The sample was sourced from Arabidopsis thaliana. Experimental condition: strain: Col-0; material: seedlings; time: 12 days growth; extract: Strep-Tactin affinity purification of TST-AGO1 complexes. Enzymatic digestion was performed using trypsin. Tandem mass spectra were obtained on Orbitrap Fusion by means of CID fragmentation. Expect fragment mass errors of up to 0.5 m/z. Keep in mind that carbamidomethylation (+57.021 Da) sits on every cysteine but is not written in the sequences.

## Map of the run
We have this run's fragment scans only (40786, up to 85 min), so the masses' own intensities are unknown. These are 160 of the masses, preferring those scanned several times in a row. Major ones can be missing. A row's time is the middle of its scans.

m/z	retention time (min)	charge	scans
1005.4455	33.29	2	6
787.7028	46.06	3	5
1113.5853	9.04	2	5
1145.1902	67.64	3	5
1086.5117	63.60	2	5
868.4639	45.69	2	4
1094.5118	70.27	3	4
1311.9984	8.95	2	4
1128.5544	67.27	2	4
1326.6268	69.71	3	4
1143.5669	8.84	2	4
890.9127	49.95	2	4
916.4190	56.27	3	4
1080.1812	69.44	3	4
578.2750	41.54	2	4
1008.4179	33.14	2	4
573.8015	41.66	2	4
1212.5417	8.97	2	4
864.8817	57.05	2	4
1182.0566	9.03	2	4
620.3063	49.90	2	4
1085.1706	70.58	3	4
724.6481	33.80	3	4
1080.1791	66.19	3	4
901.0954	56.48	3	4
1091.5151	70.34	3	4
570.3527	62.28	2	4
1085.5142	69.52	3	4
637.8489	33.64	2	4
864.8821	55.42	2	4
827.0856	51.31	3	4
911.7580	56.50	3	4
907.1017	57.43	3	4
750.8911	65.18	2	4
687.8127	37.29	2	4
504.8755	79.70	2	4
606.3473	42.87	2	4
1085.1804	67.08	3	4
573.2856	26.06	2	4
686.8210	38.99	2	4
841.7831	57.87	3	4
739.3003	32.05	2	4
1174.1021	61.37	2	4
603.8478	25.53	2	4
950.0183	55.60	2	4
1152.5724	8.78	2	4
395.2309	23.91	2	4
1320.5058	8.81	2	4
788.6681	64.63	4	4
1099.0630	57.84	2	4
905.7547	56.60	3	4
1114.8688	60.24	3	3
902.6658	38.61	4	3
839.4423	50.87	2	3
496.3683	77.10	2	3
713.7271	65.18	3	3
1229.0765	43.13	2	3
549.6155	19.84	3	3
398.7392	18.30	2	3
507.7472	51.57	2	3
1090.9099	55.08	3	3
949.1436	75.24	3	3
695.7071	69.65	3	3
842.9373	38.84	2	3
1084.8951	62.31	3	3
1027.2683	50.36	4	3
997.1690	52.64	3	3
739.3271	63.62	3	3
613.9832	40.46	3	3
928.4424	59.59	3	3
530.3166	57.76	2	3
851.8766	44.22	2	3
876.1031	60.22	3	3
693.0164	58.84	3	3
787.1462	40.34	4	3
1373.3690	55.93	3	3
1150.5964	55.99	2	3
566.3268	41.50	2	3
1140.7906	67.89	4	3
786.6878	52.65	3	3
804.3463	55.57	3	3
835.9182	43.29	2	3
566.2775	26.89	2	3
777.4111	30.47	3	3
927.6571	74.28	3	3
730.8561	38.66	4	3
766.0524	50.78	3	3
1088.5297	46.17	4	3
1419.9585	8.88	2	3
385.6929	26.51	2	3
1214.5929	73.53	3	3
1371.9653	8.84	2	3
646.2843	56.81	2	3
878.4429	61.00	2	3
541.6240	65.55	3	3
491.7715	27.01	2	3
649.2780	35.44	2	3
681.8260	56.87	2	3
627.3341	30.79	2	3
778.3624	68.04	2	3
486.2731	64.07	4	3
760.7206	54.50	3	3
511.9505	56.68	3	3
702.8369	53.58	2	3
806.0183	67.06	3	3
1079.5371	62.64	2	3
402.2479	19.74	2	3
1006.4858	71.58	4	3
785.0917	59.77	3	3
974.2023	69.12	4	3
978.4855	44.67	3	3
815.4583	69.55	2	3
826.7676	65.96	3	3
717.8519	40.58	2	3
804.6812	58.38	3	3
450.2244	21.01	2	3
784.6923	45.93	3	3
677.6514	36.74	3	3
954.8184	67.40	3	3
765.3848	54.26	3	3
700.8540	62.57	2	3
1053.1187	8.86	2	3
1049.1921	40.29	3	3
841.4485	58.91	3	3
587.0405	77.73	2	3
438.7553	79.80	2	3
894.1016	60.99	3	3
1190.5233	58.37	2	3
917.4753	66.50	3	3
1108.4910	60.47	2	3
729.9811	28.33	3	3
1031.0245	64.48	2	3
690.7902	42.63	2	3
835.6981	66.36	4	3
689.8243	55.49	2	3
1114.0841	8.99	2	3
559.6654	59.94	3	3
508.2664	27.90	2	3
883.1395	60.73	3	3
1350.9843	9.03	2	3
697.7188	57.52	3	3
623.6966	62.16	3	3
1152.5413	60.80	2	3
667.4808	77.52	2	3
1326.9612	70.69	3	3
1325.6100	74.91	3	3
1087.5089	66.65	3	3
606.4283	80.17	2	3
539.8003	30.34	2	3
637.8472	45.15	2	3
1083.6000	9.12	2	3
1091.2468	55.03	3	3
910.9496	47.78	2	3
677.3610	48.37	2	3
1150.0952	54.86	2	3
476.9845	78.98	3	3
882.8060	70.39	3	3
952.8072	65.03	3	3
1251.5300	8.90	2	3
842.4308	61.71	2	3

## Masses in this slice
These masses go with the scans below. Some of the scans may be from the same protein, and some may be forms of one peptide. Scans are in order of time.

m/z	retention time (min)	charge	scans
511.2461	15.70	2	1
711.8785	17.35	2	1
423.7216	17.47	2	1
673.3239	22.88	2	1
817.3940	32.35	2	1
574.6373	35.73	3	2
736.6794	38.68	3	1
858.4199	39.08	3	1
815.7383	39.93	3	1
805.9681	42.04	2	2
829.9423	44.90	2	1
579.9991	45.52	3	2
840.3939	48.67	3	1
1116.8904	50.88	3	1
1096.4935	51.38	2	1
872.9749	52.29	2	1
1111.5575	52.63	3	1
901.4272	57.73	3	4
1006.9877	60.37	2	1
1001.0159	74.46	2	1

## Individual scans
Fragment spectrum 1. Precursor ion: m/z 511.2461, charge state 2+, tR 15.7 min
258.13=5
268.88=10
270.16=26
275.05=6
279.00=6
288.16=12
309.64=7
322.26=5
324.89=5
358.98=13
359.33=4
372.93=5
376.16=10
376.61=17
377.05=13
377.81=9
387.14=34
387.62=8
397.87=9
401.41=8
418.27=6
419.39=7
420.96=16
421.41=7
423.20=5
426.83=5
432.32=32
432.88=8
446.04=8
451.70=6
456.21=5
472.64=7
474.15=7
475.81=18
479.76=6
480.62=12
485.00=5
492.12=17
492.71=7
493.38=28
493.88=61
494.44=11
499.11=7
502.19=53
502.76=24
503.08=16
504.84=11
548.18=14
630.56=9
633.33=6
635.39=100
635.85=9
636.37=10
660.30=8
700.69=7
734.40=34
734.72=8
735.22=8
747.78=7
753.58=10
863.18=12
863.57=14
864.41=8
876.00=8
Peak assignments: 419.39 is y4+, 548.18 is y5+ +E, 635.39 is y6+ +S, 734.40 is y7+ +V, 863.57 is y8+ +E, 432.32 is y8++, 475.81 is y9++ +S, 288.16 is b3+ +ASE, 387.14 is b4+ +V, 474.15 is b5+ +S, 258.13 is y2-NH3+, 270.16 is b3-H2O+, 456.21 is b5-H2O+, 502.19 is p-H2O++, 864.41 is y8+ 13C
First choice: ASEVSESGQK (confidence 99%)

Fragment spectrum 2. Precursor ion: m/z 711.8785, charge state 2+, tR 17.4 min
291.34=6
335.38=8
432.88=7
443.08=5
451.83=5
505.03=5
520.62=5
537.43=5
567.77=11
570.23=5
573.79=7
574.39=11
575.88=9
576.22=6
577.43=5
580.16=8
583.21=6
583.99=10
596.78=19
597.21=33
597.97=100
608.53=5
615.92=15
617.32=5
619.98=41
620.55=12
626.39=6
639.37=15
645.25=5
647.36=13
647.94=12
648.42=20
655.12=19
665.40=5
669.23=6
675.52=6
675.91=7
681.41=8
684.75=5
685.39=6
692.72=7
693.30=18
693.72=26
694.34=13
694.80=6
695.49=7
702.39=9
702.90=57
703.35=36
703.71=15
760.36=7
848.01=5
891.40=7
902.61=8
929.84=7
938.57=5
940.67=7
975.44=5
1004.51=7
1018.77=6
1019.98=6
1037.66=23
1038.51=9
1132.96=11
Peak assignments: 291.34 is y3+ +GSK, 626.39 is y6+ +PHT, 940.67 is y9+ +SAR, 1037.66 is y10+ +P, 619.98 is y12++ +SN, 570.23 is b6+, 702.90 is p-H2O++, 1038.51 is y10+ 13C
First choice: ALSNPSARPHTGSK (confidence 99%)

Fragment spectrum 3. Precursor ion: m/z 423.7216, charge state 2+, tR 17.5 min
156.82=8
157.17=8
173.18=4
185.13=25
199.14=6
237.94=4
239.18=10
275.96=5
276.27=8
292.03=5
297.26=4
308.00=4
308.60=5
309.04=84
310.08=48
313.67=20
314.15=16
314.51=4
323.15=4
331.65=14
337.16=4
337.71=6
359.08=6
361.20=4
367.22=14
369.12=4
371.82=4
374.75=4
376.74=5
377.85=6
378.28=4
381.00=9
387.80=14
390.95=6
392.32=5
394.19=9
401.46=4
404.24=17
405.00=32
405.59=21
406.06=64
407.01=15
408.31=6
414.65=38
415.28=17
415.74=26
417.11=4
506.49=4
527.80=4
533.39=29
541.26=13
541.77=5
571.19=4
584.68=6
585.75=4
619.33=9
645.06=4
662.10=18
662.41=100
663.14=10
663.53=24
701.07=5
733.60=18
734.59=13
Peak assignments: 276.27 is y2+ +TR, 404.24 is y3+ +Q, 533.39 is y4+ +E, 662.41 is y5+ +E, 331.65 is y5++, 733.60 is y6+ +A, 367.22 is y6++, 185.13 is b2+ +LA, 314.15 is b3+ +E, 571.19 is b5+ +EQ, 414.65 is p-H2O++
First choice: LAEEQTR (confidence 98%)

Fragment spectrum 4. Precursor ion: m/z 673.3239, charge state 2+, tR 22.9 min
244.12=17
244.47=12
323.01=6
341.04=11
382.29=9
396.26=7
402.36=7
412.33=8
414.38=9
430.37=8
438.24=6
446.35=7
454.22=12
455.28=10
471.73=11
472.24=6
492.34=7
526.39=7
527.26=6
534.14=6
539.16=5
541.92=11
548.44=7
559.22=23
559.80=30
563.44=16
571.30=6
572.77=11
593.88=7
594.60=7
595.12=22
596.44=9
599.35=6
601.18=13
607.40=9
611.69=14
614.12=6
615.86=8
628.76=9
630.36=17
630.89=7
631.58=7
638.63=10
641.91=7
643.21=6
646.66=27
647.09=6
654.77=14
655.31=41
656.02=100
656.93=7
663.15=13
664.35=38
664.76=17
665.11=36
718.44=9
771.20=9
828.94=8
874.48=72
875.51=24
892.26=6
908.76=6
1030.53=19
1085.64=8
Peak assignments: 244.12 is y2+ +PK, 402.36 is y4+ +GT, 718.44 is y7+ +NSD, 874.48 is y9+ +GV, 1030.53 is y11+ +GV, 572.77 is y12++ +N, 472.24 is b5+, 454.22 is b5-H2O+, 664.35 is p-H2O++, 875.51 is y9+ 13C
First choice: SNNGVGVNSDGTPK (confidence 99%)

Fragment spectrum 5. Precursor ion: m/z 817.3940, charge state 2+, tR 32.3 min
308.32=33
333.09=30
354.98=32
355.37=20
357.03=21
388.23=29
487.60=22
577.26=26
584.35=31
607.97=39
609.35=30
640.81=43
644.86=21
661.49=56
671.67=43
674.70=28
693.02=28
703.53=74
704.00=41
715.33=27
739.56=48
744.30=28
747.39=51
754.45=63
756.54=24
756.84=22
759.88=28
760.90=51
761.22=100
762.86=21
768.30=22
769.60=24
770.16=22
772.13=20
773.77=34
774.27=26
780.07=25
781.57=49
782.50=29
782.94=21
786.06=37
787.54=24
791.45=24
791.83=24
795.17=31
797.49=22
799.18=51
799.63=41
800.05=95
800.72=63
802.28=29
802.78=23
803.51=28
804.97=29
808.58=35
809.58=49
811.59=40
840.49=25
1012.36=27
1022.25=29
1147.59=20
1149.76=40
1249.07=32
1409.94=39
Peak assignments: 802.28 is y7+, 1147.59 is y10+ +CGQ, 1409.94 is y12+ +YV, 773.77 is y13++ +H, 388.23 is b3+ +SHY, 808.58 is p-H2O++
First choice: SHYVCGQNVLETAR (confidence 90%)

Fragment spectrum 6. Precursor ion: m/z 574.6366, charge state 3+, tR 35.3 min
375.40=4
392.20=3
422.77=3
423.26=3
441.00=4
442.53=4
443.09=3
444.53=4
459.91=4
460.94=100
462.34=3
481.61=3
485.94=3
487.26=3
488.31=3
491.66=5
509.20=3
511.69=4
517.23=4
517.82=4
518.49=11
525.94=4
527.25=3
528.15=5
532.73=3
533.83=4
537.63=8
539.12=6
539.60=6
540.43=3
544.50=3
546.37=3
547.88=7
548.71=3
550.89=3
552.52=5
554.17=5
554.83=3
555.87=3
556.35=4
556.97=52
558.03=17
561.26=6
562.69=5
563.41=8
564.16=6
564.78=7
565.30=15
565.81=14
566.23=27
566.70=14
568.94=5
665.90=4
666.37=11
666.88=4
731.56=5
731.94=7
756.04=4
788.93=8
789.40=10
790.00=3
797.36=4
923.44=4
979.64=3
Peak assignments: 518.49 is y10++, 487.26 is b5+, 537.63 is b11++
First choice: KIGTSVTTGTQDSGELK (confidence 90%)

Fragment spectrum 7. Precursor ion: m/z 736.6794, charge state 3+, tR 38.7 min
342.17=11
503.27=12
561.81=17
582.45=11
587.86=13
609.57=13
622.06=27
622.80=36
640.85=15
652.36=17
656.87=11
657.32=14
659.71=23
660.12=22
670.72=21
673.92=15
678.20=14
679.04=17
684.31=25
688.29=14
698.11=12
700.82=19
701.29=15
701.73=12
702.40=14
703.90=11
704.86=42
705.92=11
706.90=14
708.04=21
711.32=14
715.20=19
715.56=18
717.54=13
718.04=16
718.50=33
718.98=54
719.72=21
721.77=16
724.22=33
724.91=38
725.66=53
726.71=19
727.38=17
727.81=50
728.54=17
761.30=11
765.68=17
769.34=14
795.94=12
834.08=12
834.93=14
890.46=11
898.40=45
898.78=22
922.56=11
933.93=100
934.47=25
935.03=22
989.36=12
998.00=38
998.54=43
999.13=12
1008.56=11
Peak assignments: 761.30 is y7+, 890.46 is y8+ +E, 640.85 is y11++ +YRA, 704.86 is y12++ +Q, 769.34 is y13++ +E, 834.08 is y14++ +E, 898.40 is y15++ +E, 933.93 is y16++ +A, 998.00 is y17++ +Q, 342.17 is b3+ +VNQ, 724.22 is b12++
First choice: VNQAEEEQYRAEEDAASLR (confidence 99%)

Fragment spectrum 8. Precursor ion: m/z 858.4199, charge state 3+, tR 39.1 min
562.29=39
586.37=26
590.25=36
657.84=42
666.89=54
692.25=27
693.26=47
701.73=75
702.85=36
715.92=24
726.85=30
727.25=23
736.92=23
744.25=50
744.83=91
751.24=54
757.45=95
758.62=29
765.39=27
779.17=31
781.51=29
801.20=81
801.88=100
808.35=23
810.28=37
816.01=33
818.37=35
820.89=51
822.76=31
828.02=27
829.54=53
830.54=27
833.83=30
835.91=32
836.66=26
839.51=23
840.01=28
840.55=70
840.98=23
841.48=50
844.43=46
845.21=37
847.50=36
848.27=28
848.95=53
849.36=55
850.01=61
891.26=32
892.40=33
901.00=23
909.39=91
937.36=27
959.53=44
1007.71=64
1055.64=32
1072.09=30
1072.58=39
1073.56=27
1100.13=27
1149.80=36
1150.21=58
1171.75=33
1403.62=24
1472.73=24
Peak assignments: 757.45 is y7+, 844.43 is y8+ +S, 1072.58 is y10+ +NN, 1171.75 is y11+ +V, 586.37 is y11++, 701.73 is b12++, 751.24 is b13++ +V, 808.35 is b14++ +N, 909.39 is b16++ +NS, 1149.80 is b21++, 758.62 is y7+ 13C, 1073.56 is y10+ 13C
First choice: NTCINRNETEVAVNNSPVDAVTR (confidence 90%)

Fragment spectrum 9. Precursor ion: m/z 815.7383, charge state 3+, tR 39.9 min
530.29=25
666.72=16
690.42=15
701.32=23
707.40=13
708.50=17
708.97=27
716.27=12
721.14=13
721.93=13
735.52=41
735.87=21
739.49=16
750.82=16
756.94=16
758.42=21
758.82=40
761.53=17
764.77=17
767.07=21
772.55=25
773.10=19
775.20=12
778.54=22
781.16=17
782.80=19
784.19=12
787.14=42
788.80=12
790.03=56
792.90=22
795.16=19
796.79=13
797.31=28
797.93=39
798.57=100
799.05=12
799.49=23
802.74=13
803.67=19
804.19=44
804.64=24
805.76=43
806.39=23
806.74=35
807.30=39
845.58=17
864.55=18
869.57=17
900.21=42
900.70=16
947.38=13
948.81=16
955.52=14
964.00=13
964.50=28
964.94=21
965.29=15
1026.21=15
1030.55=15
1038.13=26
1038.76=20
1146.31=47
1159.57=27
Peak assignments: 758.42 is y7+, 845.58 is y8+ +S, 807.30 is y16++, 864.55 is y17++ +N, 900.21 is y18++ +A, 964.50 is y19++ +E, 1038.13 is y20++ +F, 1146.31 is y22++ +SE, 735.52 is y14++ or y21+++
First choice: GPSEFEANGSHGTDTLSLKGELAK (confidence 99%)

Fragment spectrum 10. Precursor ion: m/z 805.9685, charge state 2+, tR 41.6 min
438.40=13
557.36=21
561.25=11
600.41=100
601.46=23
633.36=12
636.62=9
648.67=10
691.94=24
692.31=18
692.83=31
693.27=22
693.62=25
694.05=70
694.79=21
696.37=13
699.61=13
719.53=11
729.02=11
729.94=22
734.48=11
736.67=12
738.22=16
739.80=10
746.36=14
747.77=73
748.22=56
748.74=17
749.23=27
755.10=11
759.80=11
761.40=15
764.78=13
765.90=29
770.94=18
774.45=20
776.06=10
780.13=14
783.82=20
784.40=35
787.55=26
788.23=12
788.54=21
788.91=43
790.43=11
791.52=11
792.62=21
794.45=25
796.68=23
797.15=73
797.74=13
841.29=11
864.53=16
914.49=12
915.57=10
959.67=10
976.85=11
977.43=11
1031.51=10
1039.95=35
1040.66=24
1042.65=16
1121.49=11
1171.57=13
Peak assignments: 600.41 is y5+, 699.61 is y6+ +V, 914.49 is y8+ +NT, 1042.65 is y9+ +Q, 1171.57 is y10+ +E, 692.83 is y12++ +VL, 794.45 is b7-NH3+, 797.15 is p-H2O++, 601.46 is y5+ 13C
First choice: LNVLEQNTVPSLRK (confidence 99%)

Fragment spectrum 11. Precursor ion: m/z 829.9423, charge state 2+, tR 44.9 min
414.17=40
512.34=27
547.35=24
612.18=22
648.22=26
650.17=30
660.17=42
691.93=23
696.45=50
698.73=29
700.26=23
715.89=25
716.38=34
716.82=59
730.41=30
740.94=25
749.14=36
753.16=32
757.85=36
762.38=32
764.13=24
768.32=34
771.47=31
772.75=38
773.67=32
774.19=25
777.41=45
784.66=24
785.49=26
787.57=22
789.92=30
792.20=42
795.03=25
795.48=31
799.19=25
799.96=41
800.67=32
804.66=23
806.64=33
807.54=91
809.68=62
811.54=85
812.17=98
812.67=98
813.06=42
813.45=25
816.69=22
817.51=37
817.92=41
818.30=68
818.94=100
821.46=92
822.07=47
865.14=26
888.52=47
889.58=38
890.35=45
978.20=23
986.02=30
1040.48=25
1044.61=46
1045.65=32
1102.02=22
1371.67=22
Peak assignments: 730.41 is y6+, 817.51 is y7+ +S, 888.52 is y8+ +A, 1044.61 is y10+ +GV, 414.17 is b4+, 771.47 is b8+, 1045.65 is y10+ 13C
First choice: GKIDSNGVASALLEER (confidence 90%)

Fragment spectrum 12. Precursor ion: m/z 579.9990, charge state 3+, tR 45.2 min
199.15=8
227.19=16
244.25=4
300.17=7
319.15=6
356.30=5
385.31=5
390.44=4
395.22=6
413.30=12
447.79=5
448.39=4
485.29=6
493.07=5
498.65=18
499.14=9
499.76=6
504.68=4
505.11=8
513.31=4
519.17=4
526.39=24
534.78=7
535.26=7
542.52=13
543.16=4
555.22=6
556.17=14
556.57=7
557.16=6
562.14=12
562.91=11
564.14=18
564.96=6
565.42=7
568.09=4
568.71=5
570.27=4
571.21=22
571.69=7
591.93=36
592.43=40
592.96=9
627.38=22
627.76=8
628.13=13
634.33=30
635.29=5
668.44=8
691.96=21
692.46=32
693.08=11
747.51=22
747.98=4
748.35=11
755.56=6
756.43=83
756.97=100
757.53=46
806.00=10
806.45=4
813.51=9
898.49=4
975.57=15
Peak assignments: 385.31 is y3+ +LPR, 571.21 is y5+ +VS, 556.17 is y10++, 691.96 is y13++ +GIT, 356.30 is b3+ +ELI, 413.30 is b4+ +G, 526.39 is b5+ +I, 627.38 is b6+ +T, 755.56 is b7+ +Q, 534.78 is b10++ +SEP, 634.33 is b12++ +VV, 395.22 is b4-H2O+, 668.44 is b13-H2O++
First choice: ELIGITQSEPVVSLPR (confidence 90%)

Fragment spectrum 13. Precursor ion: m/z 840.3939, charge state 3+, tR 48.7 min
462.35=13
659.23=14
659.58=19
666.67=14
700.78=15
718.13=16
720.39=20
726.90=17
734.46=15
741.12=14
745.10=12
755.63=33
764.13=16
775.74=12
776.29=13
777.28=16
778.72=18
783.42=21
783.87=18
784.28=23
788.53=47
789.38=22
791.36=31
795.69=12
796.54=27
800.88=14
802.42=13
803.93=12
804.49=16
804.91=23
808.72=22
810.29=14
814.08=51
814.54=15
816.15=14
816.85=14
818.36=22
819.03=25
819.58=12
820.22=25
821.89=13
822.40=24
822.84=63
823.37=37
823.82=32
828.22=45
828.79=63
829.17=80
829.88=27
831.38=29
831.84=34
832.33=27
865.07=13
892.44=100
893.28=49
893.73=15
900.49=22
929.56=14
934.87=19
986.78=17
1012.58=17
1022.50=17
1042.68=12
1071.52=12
Peak assignments: 720.39 is y7+, 791.36 is y8+ +A, 775.74 is y16++, 1042.68 is y21++, 865.07 is b17++, 900.49 is b18++ +A, 986.78 is b20++ +GD
First choice: VAQHYGLVTMALDNGTGAGDGSDNR (confidence 90%)

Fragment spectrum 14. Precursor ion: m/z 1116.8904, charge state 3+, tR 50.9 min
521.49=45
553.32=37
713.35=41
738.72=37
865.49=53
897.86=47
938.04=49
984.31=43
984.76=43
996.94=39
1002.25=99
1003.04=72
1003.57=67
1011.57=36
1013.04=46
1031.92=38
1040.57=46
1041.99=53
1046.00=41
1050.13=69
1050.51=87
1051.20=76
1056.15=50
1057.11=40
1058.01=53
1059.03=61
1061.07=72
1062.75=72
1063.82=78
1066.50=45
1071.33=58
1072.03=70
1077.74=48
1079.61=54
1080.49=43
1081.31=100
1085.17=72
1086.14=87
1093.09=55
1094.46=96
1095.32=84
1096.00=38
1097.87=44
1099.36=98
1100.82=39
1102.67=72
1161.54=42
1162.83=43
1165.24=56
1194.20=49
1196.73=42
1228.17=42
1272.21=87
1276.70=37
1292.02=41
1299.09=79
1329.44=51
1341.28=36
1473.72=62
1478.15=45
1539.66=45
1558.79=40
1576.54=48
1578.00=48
Peak assignments: nothing assigned
First choice: unknown

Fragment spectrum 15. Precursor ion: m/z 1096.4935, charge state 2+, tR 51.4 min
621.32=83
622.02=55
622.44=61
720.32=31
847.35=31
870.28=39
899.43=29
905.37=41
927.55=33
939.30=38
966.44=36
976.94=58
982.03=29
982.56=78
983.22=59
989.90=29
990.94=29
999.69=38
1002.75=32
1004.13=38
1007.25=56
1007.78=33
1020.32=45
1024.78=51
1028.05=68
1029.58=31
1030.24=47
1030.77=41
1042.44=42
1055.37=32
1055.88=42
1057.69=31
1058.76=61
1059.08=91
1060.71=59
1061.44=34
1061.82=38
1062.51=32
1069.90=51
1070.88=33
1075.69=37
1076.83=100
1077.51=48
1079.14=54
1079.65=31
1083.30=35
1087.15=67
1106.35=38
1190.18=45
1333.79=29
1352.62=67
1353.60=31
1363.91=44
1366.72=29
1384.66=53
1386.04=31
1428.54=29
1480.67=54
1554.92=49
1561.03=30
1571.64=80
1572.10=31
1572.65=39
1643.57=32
Peak assignments: 621.32 is y5+, 720.32 is y6+ +V, 905.37 is y8+ +GQ, 1106.35 is y10+ +SN, 1352.62 is y12+ +MD, 1480.67 is y14+ +GA, 1643.57 is y15+ +Y, 1571.64 is b15+, 1353.60 is y12+ 13C
First choice: TGVYQYGAMDSNGQVPSFDR (confidence 90%)

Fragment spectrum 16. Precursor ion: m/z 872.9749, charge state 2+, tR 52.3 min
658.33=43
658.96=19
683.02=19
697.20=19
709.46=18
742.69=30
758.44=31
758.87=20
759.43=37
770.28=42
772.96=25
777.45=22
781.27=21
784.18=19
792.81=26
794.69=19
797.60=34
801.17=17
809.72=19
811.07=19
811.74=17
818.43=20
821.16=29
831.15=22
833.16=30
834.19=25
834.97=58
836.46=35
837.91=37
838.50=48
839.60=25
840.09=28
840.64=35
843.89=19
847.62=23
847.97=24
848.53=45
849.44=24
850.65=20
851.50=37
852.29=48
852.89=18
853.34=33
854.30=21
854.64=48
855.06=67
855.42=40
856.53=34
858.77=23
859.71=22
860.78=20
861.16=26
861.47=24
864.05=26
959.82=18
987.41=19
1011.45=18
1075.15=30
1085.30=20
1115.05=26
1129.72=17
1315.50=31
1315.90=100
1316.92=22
Peak assignments: 777.45 is y6+, 848.53 is y7+ +A, 1315.90 is y11+, 658.33 is y11++, 801.17 is y14++ +ALT, 864.05 is p-H2O++, 849.44 is y7+ 13C, 1316.92 is y11+ 13C
First choice: SGALTPQQNALFTQIR (confidence 90%)

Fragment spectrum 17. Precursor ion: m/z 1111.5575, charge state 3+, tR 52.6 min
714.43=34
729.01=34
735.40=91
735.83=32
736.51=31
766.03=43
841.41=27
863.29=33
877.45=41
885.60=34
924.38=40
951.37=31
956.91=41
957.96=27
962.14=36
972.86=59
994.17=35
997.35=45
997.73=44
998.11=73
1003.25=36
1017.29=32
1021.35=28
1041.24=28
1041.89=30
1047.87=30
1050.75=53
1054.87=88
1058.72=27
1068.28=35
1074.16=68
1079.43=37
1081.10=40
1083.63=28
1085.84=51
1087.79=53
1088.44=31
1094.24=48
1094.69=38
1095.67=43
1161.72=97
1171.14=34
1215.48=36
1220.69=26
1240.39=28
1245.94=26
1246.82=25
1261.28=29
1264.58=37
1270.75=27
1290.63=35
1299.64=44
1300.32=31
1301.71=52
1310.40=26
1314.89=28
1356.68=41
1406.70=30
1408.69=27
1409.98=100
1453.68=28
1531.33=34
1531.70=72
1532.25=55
Peak assignments: 735.40 is y6+, 877.45 is y8+ +AA, 1161.72 is y12+, 1083.63 is y22++, 1245.94 is y25++ +PLN(deam), 1310.40 is y26++ +K, 1408.69 is y28++ +PV, 714.43 is b8+, 1453.68 is b15+, 951.37 is b19++, 1264.58 is b27++, 1299.64 is b28++ +A, 1409.98 is b30++ +GY, 1531.70 is b32++ +QD
First choice: GMNGSAPVKPLN(deam)QSALYGNSALGGGLAAGYQDPR (confidence 35%); or GMNGSAPVKPLNQ(deam)SALYGNSALGGGLAAGYQDPR (confidence 15%); or GMN(deam)GSAPVKPLNQSALYGNSALGGGLAAGYQDPR (confidence 15%); or GMNGSAPVKPLNQSALYGNSALGGGLAAGYQDPR via the M+1 peak (confidence 10%)

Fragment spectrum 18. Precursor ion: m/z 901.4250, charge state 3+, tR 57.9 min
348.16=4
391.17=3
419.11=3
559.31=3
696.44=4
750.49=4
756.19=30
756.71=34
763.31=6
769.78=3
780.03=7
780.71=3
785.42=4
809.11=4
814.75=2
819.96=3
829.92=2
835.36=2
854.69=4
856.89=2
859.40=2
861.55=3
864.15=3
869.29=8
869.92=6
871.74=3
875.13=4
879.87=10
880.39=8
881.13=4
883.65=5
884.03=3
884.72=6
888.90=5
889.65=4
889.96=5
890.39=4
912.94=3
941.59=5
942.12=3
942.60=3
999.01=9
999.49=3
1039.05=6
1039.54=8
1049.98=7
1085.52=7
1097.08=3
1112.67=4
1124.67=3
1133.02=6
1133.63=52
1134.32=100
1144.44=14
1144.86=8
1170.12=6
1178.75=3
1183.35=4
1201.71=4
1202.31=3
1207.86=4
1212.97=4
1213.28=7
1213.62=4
Peak assignments: 869.29 is y15++, 912.94 is y16++ +S, 941.59 is y17++ +G, 999.01 is y18++ +D, 1133.63 is y21++ +PAT, 756.19 is y21+++
First choice: YDSAPATDGSGTALGWTVAWKNN(deam)YR (confidence 20%); or YDSAPATDGSGTALGWTVAWKN(deam)NYR (confidence 20%)
Positional isomers that this scan does not fully resolve.

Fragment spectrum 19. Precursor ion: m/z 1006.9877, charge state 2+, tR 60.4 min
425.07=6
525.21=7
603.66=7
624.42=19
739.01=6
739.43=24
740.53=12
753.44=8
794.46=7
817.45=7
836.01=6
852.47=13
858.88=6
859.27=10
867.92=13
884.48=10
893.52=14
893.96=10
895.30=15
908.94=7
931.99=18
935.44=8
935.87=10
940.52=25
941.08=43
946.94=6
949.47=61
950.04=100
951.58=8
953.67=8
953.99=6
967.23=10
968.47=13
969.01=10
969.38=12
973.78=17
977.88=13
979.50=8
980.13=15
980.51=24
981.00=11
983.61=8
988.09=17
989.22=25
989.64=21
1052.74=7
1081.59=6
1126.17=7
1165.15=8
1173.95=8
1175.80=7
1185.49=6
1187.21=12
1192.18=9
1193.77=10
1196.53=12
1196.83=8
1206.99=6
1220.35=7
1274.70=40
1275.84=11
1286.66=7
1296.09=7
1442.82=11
Peak assignments: 739.43 is y6+, 852.47 is y7+ +I, 980.51 is y8+ +K, 1196.53 is y10+ +SE, 950.04 is y17++, 817.45 is b9+, 1274.70 is b13+, 867.92 is b17++, 949.47 is b18++ +Y, 740.53 is y6+ 13C, 1275.84 is b13+ 13C
First choice: GGPNFGSTVSEKIPTDFYP (confidence 99%)

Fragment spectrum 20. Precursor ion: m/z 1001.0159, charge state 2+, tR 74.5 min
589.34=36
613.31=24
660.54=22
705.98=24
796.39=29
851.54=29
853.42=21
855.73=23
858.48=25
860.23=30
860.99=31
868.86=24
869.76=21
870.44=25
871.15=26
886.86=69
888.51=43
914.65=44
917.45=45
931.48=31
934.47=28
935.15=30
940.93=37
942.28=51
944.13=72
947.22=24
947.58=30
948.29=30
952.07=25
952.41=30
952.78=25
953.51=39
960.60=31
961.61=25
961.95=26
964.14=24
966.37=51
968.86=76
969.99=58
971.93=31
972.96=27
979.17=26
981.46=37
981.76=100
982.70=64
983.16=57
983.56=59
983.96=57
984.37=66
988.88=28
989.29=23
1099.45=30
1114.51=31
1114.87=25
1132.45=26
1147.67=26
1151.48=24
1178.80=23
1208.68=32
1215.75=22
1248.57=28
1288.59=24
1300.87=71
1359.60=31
Peak assignments: 589.34 is y5+, 888.51 is y8+ +EAV, 1114.51 is y10+ +IL, 1300.87 is y12+ +GE, 870.44 is b7-NH3+ or y8-H2O+
First choice: YFDQFGEILEAVIITDK (confidence 90%)

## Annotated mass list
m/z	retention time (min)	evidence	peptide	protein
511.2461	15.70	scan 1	ASEVSESGQK	MNC17.12
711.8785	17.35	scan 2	ALSNPSARPHTGSK	a variant or close relative of TIF3D1
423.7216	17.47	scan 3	LAEEQTR	MNC17.12
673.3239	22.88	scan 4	SNNGVGVNSDGTPK	SDJ2
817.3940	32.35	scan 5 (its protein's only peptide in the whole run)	SHYVCGQNVLETAR	TK1B (rests on one peptide)
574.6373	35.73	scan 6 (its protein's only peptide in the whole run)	KIGTSVTTGTQDSGELK	H15 domain-containing protein (A0A5S9XER3) (rests on one peptide)
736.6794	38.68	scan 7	VNQAEEEQYRAEEDAASLR	MNC17.12
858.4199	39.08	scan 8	NTCINRNETEVAVNNSPVDAVTR	T7M13.15
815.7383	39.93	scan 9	GPSEFEANGSHGTDTLSLKGELAK	MNC17.12
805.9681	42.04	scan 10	LNVLEQNTVPSLRK	MNC17.12
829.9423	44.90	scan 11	GKIDSNGVASALLEER	TOM40-1
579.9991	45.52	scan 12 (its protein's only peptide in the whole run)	ELIGITQSEPVVSLPR	POLIA (rests on one peptide)
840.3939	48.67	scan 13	VAQHYGLVTMALDNGTGAGDGSDNR	T7M13.15
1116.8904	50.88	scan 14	unassigned	-
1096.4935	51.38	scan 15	TGVYQYGAMDSNGQVPSFDR	ECT4
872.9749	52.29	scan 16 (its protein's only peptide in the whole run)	SGALTPQQNALFTQIR	PHL (rests on one peptide)
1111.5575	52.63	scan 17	GMNGSAPVKPLN(deam)QSALYGNSALGGGLAAGYQDPR (only a guess)	ECT4, if the peptide is right
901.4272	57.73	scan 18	YDSAPATDGSGTALGWTVAWKNN(deam)YR (only a guess)	Streptavidin (P22629) of Streptomyces avidinii, a contaminant, if the peptide is right
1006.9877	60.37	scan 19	GGPNFGSTVSEKIPTDFYP	At2g20360
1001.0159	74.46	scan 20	YFDQFGEILEAVIITDK	RRM domain-containing protein (A0A654EC01)

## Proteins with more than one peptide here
- Scans 1, 3, 7, 9 and 10: 5 peptides of AT5g59210/mnc17_100 (MNC17.12, Q8RY08). These scans cover residues 102-115, 145-163, 219-225, 247-256 and 354-377 of its 434 residues.
- Scans 8 and 13: 2 peptides of Single-stranded nucleic acid binding R3H protein (T7M13.15, Q9SG83). These scans cover residues 64-88 and 187-209 of its 333 residues.